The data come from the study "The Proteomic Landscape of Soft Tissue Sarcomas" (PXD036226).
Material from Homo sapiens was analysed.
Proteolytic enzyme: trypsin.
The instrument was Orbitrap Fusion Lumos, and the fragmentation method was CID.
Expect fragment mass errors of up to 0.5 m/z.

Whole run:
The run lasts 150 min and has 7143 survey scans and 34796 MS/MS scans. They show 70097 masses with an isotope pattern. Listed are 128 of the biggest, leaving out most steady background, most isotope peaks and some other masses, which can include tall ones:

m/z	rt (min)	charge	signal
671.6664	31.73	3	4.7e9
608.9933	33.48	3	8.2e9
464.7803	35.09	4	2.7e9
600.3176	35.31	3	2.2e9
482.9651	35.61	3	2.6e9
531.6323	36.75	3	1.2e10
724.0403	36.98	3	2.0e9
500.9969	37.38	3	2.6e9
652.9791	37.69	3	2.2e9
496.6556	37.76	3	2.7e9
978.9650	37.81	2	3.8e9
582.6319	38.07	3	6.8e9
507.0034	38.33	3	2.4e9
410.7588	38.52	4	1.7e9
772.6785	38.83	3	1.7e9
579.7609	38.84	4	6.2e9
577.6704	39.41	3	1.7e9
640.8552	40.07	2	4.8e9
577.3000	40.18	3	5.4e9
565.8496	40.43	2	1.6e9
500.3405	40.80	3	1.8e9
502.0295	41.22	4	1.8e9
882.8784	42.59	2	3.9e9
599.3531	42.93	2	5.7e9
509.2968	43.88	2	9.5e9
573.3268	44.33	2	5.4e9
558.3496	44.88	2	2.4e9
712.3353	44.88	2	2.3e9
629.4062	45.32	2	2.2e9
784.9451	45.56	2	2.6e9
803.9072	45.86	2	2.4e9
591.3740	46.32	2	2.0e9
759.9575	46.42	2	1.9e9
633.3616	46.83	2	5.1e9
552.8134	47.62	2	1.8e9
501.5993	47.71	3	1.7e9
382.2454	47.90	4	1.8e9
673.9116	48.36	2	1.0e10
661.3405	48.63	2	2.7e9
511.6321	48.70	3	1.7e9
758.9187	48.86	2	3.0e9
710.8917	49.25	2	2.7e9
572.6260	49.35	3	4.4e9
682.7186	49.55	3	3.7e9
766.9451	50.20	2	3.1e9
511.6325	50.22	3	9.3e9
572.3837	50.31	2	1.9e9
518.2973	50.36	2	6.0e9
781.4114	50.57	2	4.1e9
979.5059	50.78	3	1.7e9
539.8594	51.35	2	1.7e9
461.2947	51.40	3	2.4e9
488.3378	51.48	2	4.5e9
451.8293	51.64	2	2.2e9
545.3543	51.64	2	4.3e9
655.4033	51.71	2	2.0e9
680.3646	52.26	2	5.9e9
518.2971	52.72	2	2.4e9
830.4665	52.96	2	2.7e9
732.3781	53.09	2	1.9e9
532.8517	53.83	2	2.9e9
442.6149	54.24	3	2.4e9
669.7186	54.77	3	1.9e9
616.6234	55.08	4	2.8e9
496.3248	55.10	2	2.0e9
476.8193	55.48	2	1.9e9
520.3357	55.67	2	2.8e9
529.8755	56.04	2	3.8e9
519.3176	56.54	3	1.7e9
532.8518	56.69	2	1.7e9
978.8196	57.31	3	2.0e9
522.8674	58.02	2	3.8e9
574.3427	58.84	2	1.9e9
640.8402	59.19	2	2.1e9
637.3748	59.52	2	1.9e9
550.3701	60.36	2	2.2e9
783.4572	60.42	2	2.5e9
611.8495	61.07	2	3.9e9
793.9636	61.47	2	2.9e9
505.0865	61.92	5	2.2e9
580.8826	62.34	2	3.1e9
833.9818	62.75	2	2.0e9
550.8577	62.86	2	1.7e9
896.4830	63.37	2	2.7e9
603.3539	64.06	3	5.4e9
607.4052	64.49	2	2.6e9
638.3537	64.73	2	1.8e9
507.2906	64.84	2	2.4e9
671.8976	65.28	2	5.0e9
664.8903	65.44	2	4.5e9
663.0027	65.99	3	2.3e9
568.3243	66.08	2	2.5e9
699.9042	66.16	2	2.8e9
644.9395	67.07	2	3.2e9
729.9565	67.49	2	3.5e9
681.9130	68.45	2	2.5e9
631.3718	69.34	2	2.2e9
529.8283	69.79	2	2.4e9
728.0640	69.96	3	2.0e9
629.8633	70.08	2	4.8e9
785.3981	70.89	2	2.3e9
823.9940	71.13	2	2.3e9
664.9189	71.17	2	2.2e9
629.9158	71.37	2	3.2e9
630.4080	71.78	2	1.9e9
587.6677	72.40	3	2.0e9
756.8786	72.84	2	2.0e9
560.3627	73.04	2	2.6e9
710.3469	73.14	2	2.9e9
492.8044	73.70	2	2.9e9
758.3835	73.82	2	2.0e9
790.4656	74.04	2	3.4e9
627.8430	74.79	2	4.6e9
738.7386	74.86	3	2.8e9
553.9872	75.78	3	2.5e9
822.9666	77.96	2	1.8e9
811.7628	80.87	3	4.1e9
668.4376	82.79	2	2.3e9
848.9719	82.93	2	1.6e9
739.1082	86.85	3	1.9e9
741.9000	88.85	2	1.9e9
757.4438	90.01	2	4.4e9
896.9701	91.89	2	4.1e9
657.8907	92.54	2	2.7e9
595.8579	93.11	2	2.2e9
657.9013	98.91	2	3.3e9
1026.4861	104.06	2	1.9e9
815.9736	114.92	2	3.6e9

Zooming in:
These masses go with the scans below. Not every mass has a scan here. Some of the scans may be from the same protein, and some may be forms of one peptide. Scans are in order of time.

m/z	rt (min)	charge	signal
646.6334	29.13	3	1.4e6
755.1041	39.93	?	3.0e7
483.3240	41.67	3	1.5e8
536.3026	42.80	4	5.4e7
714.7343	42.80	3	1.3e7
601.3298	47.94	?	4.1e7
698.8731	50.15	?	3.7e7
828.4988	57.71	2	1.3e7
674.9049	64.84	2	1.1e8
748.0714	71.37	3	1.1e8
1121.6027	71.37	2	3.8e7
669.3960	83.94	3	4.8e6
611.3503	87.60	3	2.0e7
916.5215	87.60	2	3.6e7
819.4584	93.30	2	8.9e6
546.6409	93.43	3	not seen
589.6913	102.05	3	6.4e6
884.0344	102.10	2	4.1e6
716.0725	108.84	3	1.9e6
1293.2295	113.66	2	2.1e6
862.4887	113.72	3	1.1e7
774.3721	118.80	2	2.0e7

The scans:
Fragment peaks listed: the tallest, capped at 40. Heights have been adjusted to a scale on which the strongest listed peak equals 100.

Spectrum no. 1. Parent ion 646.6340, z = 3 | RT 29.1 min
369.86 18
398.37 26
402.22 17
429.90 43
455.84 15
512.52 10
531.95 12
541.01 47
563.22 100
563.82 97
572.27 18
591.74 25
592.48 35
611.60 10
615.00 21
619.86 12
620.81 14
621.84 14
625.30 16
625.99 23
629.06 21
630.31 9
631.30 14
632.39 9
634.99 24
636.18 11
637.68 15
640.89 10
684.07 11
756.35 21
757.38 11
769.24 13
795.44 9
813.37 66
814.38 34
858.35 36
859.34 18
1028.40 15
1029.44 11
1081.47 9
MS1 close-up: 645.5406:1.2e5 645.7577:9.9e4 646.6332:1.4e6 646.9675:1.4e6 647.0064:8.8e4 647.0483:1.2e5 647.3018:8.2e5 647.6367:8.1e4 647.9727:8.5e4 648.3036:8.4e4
Fragment annotation: 858.35 -> y8, 429.90 -> y8++, 1028.40 -> y10, 563.22 -> y11++, 591.74 -> y12++, 684.07 -> y14++, 402.22 -> b2, 572.27 -> b4, 756.35 -> b6, 813.37 -> b7, 512.52 -> b9++, 541.01 -> b10++, 795.44 -> b7-H2O, 531.95 -> b10-H2O++, 640.89 -> prec-H2O+++, 757.38 -> b6 iso1, 814.38 -> b7 iso1, 859.34 -> y8 iso1, 1029.44 -> y10 iso1
Matches:
1) [TMT6plex]-GDP[Oxidation]GPSGPP[Oxidation]GPP[Oxidation]GDDGER | outside chance

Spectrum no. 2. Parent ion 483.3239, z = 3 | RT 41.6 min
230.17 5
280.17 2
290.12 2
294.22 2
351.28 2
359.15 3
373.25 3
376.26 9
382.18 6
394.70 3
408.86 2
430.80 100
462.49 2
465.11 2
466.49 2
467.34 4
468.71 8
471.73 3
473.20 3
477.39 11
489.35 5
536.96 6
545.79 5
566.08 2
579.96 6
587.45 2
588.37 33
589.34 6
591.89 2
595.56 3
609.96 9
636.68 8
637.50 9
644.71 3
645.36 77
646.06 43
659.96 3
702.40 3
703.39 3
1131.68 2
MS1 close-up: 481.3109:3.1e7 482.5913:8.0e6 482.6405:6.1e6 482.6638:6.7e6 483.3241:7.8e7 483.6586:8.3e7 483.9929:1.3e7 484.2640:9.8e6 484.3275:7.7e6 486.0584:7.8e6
Fragment annotation: 376.26 -> y1, 489.35 -> y2, 588.37 -> y3, 587.45 -> b1, 373.25 -> b3++, 430.80 -> b4++, 536.96 -> b6++, 359.15 -> y1-NH3, 477.39 -> prec-H2O+++, 589.34 -> y3 iso1
Matches:
1) [TMT6plex]-K[TMT6plex]GTDVLK[TMT6plex] | secure

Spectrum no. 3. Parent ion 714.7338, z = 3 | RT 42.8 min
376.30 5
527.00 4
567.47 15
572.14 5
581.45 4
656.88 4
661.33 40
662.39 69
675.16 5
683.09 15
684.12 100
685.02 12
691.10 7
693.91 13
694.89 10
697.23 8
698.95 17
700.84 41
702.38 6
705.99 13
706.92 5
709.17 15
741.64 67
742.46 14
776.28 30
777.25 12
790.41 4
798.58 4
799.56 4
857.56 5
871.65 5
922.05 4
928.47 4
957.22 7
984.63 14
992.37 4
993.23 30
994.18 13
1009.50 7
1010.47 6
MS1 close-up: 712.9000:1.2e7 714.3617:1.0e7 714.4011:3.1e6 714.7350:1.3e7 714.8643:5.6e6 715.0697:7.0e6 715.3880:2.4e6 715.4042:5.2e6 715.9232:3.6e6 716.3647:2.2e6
Fragment annotation: 798.58 -> y6, 1009.50 -> y9, 684.12 -> y10++, 741.64 -> y11++, 661.33 -> b5, 776.28 -> b6, 567.47 -> b7++, 871.65 -> b13++, 984.63 -> b15++, 777.25 -> b6 iso1, 1010.47 -> y9 iso1
Matches:
1) [TMT6plex]-ASGTN[Deamidated]DK[TMT6plex]PGGPHYILR | probable

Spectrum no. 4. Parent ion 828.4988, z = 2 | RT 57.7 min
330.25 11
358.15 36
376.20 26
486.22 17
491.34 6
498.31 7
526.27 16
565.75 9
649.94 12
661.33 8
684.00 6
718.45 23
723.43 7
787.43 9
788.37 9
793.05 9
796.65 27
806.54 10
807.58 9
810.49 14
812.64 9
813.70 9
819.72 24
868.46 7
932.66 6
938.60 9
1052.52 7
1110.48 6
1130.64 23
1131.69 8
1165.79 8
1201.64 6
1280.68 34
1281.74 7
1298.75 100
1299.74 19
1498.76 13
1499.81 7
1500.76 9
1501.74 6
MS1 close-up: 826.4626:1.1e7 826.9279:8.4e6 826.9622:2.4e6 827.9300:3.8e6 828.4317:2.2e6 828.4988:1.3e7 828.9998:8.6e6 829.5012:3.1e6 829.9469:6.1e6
Fragment annotation: 376.20 -> y1, 491.34 -> y2, 661.33 -> y4, 718.45 -> y5, 932.66 -> y7, 1130.64 -> y9, 565.75 -> y9++, 1201.64 -> y10, 1298.75 -> y11, 649.94 -> y11++, 358.15 -> b1, 526.27 -> b3, 938.60 -> b7, 1052.52 -> b9, 1165.79 -> b10, 1280.68 -> b11, 330.25 -> a1, 498.31 -> a3, 819.72 -> prec-H2O++, 1131.69 -> y9 iso1, 1299.74 -> y11 iso1
Matches:
1) [TMT6plex]-QPAPTTIGGLN[Deamidated]K[TMT6plex] | secure

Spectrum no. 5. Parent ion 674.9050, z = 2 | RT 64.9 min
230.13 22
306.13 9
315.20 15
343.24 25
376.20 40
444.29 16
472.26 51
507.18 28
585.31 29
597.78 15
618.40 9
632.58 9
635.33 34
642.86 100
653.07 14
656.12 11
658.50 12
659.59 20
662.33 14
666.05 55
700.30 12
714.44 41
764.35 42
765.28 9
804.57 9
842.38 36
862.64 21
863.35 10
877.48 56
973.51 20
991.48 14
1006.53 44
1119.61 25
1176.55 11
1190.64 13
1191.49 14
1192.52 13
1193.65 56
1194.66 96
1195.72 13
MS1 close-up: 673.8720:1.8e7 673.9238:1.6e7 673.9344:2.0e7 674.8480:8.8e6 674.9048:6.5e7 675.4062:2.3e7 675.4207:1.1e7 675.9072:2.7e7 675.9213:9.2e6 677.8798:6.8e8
Fragment annotation: 376.20 -> y1, 507.18 -> y2, 635.33 -> y3, 764.35 -> y4, 877.48 -> y5, 1006.53 -> y6, 343.24 -> b1, 472.26 -> b2, 585.31 -> b3, 714.44 -> b4, 842.38 -> b5, 973.51 -> b6, 618.40 -> y3-NH3, 315.20 -> a1, 444.29 -> a2, 666.05 -> prec-H2O++, 765.28 -> y4 iso1
Matches:
1) [TMT6plex]-LEIEQMK[TMT6plex] | secure

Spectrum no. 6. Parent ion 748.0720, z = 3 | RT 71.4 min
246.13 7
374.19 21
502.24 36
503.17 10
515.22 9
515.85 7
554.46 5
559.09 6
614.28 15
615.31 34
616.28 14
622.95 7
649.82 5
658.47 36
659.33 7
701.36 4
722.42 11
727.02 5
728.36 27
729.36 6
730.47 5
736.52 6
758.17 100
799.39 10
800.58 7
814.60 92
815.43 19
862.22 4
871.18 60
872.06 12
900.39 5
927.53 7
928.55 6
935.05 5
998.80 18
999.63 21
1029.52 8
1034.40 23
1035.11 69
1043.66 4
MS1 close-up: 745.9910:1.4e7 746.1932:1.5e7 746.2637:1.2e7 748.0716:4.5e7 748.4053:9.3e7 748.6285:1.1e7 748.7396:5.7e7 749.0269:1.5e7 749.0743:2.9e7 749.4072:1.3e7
Fragment annotation: 246.13 -> y2, 374.19 -> y3, 502.24 -> y4, 615.31 -> y5, 728.36 -> y6, 799.39 -> y7, 927.53 -> y8, 515.22 -> b3, 614.28 -> b4, 701.36 -> b5, 900.39 -> b7, 1029.52 -> b8, 622.95 -> b10++, 658.47 -> b11++, 722.42 -> b12++, 758.17 -> b13++, 814.60 -> b14++, 871.18 -> b15++, 935.05 -> b16++, 998.80 -> b17++, 1034.40 -> b18++, 727.02 -> y13-H2O++, 503.17 -> y4 iso1, 616.28 -> y5 iso1, 729.36 -> y6 iso1, 800.58 -> y7 iso1
Matches:
1) [TMT6plex]-GPMVSAQESQAQAILQQAR | secure

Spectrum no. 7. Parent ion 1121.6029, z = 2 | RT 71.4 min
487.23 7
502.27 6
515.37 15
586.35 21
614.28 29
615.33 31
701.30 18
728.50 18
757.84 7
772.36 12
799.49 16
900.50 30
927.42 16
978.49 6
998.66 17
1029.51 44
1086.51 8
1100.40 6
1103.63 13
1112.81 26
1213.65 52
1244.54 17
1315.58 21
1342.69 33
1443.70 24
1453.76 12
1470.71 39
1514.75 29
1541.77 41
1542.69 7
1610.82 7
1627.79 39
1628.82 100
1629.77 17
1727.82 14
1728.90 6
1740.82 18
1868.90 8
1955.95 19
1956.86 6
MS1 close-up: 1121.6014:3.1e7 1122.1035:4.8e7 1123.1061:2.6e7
Same neutral mass as scan 6, at another charge and at about the same time. Shared peaks include that scan's b5, b7, b8, y4, y5, y6, y7 and y8.
Fragment annotation: 502.27 -> y4, 615.33 -> y5, 728.50 -> y6, 799.49 -> y7, 927.42 -> y8, 998.66 -> y9, 1213.65 -> y11, 1342.69 -> y12, 1470.71 -> y13, 1541.77 -> y14, 1628.82 -> y15, 1727.82 -> y16, 1955.95 -> y18, 978.49 -> y18++, 515.37 -> b3, 614.28 -> b4, 701.30 -> b5, 772.36 -> b6, 900.50 -> b7, 1029.51 -> b8, 1244.54 -> b10, 1315.58 -> b11, 1443.70 -> b12, 1514.75 -> b13, 1627.79 -> b14, 1740.82 -> b15, 1868.90 -> b16, 1453.76 -> y13-NH3, 487.23 -> a3, 586.35 -> a4, 1112.81 -> prec-H2O++, 1542.69 -> y14 iso1, 1629.77 -> y15 iso1, 1728.90 -> y16 iso1, 1956.86 -> y18 iso1
Matches:
1) [TMT6plex]-GPMVSAQESQAQAILQQAR | secure

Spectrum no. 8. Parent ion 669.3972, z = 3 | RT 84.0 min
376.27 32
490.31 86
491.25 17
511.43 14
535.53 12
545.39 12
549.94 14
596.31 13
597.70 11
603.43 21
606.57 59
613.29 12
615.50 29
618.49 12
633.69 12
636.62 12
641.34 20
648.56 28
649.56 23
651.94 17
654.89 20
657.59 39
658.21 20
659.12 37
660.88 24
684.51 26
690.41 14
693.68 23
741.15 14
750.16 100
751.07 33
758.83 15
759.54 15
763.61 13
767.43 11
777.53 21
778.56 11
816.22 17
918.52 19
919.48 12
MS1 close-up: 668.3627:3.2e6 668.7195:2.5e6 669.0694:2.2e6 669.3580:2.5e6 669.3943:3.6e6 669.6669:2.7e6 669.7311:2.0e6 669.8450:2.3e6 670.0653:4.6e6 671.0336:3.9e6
Fragment annotation: 376.27 -> y1, 490.31 -> y2, 603.43 -> y3, 690.41 -> y4, 777.53 -> y5, 918.52 -> b6, 615.50 -> b9++, 659.12 -> b10++, 758.83 -> b12++, 816.22 -> b13++, 549.94 -> b8-H2O++, 606.57 -> b9-H2O++, 750.16 -> b12-H2O++, 491.25 -> y2 iso1, 778.56 -> y5 iso1, 919.48 -> b6 iso1
Matches:
1) [TMT6plex]-VDLTPYPTISSINK[TMT6plex] | secure

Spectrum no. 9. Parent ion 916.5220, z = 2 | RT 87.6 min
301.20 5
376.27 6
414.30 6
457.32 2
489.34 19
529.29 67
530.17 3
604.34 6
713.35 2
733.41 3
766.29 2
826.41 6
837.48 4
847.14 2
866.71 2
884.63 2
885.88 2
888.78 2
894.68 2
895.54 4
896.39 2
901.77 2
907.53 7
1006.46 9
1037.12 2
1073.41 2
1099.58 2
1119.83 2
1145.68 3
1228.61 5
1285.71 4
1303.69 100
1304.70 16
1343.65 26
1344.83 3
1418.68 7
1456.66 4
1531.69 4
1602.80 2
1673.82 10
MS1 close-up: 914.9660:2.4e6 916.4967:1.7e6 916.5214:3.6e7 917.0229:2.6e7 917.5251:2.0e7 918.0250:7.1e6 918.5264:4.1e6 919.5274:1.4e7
Fragment annotation: 376.27 -> y1, 489.34 -> y2, 604.34 -> y3, 733.41 -> y4, 1006.46 -> y6, 1303.69 -> y9, 1418.68 -> y10, 1531.69 -> y11, 301.20 -> b1, 414.30 -> b2, 529.29 -> b3, 713.35 -> b5, 826.41 -> b6, 1099.58 -> b8, 1228.61 -> b9, 1343.65 -> b10, 1456.66 -> b11, 1285.71 -> y9-H2O, 895.54 -> b7-H2O, 907.53 -> prec-H2O++, 530.17 -> b3 iso1, 896.39 -> b7-H2O iso1, 1304.70 -> y9 iso1, 1344.83 -> b10 iso1
Matches:
1) [TMT6plex]-AIDPSISWEDIK[TMT6plex] | secure

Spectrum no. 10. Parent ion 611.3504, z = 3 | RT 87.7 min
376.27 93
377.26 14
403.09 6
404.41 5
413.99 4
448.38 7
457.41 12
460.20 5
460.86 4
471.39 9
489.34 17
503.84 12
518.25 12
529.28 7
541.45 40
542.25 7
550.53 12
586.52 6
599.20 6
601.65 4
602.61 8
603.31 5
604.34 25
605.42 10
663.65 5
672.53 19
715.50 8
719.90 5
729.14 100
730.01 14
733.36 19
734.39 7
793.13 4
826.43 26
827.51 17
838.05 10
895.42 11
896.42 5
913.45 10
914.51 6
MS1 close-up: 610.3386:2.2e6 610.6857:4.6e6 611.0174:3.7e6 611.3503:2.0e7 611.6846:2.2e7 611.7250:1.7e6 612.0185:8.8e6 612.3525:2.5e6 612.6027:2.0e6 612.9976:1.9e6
Same neutral mass as scan 9, in a different charge state and at about the same time. Recurring here: that scan's b3, b6, y1, y2, y3 and y4.
Fragment annotation: 376.27 -> y1, 489.34 -> y2, 604.34 -> y3, 733.36 -> y4, 460.20 -> y5++, 503.84 -> y6++, 529.28 -> b3, 826.43 -> b6, 913.45 -> b7, 457.41 -> b7++, 550.53 -> b8++, 672.53 -> b10++, 729.14 -> b11++, 471.39 -> y2-H2O, 895.42 -> b7-H2O, 541.45 -> b8-H2O++, 719.90 -> b11-H2O++, 377.26 -> y1 iso1, 605.42 -> y3 iso1, 734.39 -> y4 iso1, 827.51 -> b6 iso1, 896.42 -> b7-H2O iso1, 914.51 -> b7 iso1
Matches:
1) [TMT6plex]-AIDPSISWEDIK[TMT6plex] | secure

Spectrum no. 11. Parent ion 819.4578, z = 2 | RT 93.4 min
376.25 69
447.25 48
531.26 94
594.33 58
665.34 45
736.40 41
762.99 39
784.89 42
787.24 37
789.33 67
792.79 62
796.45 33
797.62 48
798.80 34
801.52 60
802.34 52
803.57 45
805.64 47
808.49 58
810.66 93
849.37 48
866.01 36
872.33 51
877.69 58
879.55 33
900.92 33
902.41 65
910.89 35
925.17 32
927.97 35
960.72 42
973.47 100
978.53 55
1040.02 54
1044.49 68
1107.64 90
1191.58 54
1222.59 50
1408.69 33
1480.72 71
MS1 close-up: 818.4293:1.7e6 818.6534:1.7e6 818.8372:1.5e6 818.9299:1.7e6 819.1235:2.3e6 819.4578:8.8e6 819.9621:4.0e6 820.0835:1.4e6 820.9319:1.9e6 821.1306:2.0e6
Fragment annotation: 376.25 -> y1, 447.25 -> y2, 594.33 -> y3, 665.34 -> y4, 736.40 -> y5, 849.37 -> y6, 978.53 -> y7, 1107.64 -> y8, 1222.59 -> y9, 531.26 -> b2, 789.33 -> b4, 902.41 -> b5, 973.47 -> b6, 1044.49 -> b7, 1191.58 -> b8, 810.66 -> prec-H2O++
Matches:
1) [TMT6plex]-WDEELAAFAK[TMT6plex] | secure

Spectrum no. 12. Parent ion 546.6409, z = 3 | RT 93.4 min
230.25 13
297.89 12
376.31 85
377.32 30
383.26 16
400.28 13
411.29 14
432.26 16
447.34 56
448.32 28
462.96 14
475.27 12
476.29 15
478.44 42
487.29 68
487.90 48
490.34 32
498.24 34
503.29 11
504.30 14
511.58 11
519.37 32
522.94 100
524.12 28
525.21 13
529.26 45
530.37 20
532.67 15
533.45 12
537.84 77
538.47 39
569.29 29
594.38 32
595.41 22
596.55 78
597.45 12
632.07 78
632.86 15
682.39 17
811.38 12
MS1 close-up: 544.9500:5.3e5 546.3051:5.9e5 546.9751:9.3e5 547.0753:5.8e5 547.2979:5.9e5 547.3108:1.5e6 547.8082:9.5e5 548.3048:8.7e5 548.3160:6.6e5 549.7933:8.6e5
The same neutral mass as scan 11, in a different charge state and at about the same time. Recurring here: scan 11's y1, y2 and y3.
Fragment annotation: 376.31 -> y1, 447.34 -> y2, 594.38 -> y3, 297.89 -> y3++, 487.29 -> b6++, 522.94 -> b7++, 596.55 -> b8++, 632.07 -> b9++, 478.44 -> b6-H2O++, 503.29 -> a2, 377.32 -> y1 iso1
Matches:
1) [TMT6plex]-WDEELAAFAK[TMT6plex] | probable

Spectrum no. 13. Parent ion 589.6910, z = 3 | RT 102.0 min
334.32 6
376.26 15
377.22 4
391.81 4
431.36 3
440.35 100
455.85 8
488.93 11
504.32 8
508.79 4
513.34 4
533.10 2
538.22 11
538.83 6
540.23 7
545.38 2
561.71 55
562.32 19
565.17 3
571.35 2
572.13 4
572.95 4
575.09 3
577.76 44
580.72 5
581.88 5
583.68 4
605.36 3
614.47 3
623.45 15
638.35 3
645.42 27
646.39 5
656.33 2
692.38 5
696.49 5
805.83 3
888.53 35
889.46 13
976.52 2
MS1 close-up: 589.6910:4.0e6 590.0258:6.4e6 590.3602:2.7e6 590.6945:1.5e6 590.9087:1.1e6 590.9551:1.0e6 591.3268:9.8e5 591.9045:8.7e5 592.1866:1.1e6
Fragment annotation: 376.26 -> y1, 504.32 -> y2, 605.36 -> y3, 692.38 -> y4, 976.52 -> b6, 488.93 -> b6++, 538.22 -> b7++, 623.45 -> b9-H2O++
Matches:
1) [TMT6plex]-FLPEFLVSTQK[TMT6plex] | probable

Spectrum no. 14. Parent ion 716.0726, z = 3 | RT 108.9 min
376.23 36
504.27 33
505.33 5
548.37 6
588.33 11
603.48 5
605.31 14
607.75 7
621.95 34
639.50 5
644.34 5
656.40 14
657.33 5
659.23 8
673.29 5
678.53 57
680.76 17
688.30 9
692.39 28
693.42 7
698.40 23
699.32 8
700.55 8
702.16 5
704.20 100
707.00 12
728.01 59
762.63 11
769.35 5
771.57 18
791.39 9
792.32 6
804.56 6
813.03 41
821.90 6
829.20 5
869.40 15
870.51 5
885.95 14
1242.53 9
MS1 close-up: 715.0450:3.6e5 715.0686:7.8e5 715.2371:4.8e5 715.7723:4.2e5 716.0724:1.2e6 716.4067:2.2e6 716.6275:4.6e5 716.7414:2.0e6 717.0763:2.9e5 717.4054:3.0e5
Relative to scan 13, the neutral mass is about 379.14 Da heavier. Shared peaks include that scan's y1, y2, y3 and y4. Shifted by that mass, divided by the ion's charge: that scan's b6++ to 678.53 (b9++ here), b7++ to 728.01 (b10++ here).
Fragment annotation: 376.23 -> y1, 504.27 -> y2, 605.31 -> y3, 692.39 -> y4, 791.39 -> y5, 639.50 -> y9++, 769.35 -> y11++, 869.40 -> b5, 548.37 -> b7++, 1242.53 -> b8, 621.95 -> b8++, 678.53 -> b9++, 728.01 -> b10++, 771.57 -> b11++, 821.90 -> b12++, 885.95 -> b13++, 588.33 -> y3-NH3, 762.63 -> b11-H2O++, 813.03 -> b12-H2O++, 505.33 -> y2 iso1, 693.42 -> y4 iso1, 792.32 -> y5 iso1, 870.51 -> b5 iso1
Matches:
1) [TMT6plex]-TYN[Deamidated]FLPEFLVSTQK[TMT6plex] | probable

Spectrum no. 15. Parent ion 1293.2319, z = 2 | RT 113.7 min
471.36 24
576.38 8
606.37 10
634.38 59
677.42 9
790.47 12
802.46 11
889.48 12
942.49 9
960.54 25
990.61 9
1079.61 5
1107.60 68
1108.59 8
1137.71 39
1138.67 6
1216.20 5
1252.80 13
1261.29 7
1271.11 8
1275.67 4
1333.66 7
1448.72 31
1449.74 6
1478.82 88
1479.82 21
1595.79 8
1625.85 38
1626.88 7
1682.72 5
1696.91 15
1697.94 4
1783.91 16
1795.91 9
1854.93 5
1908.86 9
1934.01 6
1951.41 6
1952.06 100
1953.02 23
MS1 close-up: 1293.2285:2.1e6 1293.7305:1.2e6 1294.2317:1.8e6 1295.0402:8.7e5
Fragment annotation: 576.38 -> y3, 677.42 -> y4, 790.47 -> y5, 990.61 -> y7, 1137.71 -> y8, 1252.80 -> y9, 1478.82 -> y11, 1625.85 -> y12, 1696.91 -> y13, 1783.91 -> y14, 1854.93 -> y15, 1952.06 -> y16, 471.36 -> b2, 634.38 -> b3, 802.46 -> b5, 889.48 -> b6, 960.54 -> b7, 1107.60 -> b8, 1333.66 -> b10, 1448.72 -> b11, 1595.79 -> b12, 1682.72 -> b13, 1795.91 -> b14, 1908.86 -> b15, 1934.01 -> y16-H2O, 942.49 -> b7-H2O, 606.37 -> a3, 1079.61 -> a8, 1108.59 -> b8 iso1, 1138.67 -> y8 iso1, 1449.74 -> b11 iso1, 1479.82 -> y11 iso1, 1626.88 -> y12 iso1, 1697.94 -> y13 iso1, 1953.02 -> y16 iso1
Matches:
1) [TMT6plex]-QLYPASAFPEDFSILTTVK[TMT6plex] | secure

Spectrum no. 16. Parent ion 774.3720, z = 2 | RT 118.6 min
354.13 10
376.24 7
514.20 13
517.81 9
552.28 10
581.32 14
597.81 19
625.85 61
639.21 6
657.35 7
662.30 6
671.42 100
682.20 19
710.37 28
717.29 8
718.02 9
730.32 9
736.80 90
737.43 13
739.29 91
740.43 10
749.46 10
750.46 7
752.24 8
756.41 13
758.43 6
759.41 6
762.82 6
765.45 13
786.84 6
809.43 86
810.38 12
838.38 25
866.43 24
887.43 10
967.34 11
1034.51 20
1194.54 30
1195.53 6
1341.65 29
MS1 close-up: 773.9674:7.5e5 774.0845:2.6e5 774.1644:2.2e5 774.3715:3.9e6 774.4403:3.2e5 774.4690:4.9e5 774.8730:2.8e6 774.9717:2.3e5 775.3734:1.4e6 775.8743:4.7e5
Fragment annotation: 354.13 -> y3, 514.20 -> y4, 682.20 -> y6, 739.29 -> y7, 838.38 -> y8, 967.34 -> y9, 581.32 -> b3, 710.37 -> b4, 809.43 -> b5, 866.43 -> b6, 1034.51 -> b8, 1194.54 -> b9, 1341.65 -> b10, 765.45 -> prec-H2O++, 740.43 -> y7 iso1, 810.38 -> b5 iso1, 1195.53 -> b9 iso1
Matches:
1) [TMT6plex]-FGFEVGPAC[Carbamidomethyl]FMG | secure

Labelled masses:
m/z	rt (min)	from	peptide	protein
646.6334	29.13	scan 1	[TMT6plex]-GDP[Oxidation]GPSGPP[Oxidation]GPP[Oxidation]GDDGER (only a guess)	COL5A1, if the peptide is right
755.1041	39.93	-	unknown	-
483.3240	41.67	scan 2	[TMT6plex]-K[TMT6plex]GTDVLK[TMT6plex]	HAO1
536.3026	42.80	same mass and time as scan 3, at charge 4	[TMT6plex]-ASGTN[Deamidated]DK[TMT6plex]PGGPHYILR	ALDH4A1
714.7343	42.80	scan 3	[TMT6plex]-ASGTN[Deamidated]DK[TMT6plex]PGGPHYILR	ALDH4A1
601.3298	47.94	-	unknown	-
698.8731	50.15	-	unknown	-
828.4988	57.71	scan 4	[TMT6plex]-QPAPTTIGGLN[Deamidated]K[TMT6plex]	MAP4
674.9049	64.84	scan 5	[TMT6plex]-LEIEQMK[TMT6plex]	COL5A1
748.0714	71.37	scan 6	[TMT6plex]-GPMVSAQESQAQAILQQAR	COL5A1
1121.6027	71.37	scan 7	[TMT6plex]-GPMVSAQESQAQAILQQAR	COL5A1
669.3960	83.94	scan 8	[TMT6plex]-VDLTPYPTISSINK[TMT6plex]	GSTZ1
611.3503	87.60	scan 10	[TMT6plex]-AIDPSISWEDIK[TMT6plex]	HAO1
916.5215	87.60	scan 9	[TMT6plex]-AIDPSISWEDIK[TMT6plex]	HAO1
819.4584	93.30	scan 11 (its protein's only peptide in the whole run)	[TMT6plex]-WDEELAAFAK[TMT6plex]	PI16 (rests on one peptide)
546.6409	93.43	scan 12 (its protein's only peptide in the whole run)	[TMT6plex]-WDEELAAFAK[TMT6plex]	PI16 (rests on one peptide)
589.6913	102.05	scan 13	[TMT6plex]-FLPEFLVSTQK[TMT6plex]	SERPINB1
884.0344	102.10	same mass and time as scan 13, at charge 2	[TMT6plex]-FLPEFLVSTQK[TMT6plex]	SERPINB1
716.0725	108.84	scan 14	[TMT6plex]-TYN[Deamidated]FLPEFLVSTQK[TMT6plex]	SERPINB1
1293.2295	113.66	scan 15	[TMT6plex]-QLYPASAFPEDFSILTTVK[TMT6plex]	COL5A1
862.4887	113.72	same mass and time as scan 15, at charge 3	[TMT6plex]-QLYPASAFPEDFSILTTVK[TMT6plex]	COL5A1
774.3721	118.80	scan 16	[TMT6plex]-FGFEVGPAC[Carbamidomethyl]FMG	COL5A1

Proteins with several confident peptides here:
- Scans 2, 9 and 10: 2 peptides of 2-Hydroxyacid oxidase 1 (HAO1, Q9UJM8). These scans cover residues 212-223 and 296-302 of its 370 residues.
- Scans 5, 6, 7, 15 and 16: 4 peptides of Collagen alpha-1(V) chain (COL5A1, P20908). These scans cover residues 89-107, 536-554, 1620-1626 and 1827-1838 of its 1838 residues. Scan 1 may belong here too.
- Scans 13 and 14: 2 peptides of Leukocyte elastase inhibitor (SERPINB1, P30740). These scans cover residues 97-110 of its 379 residues.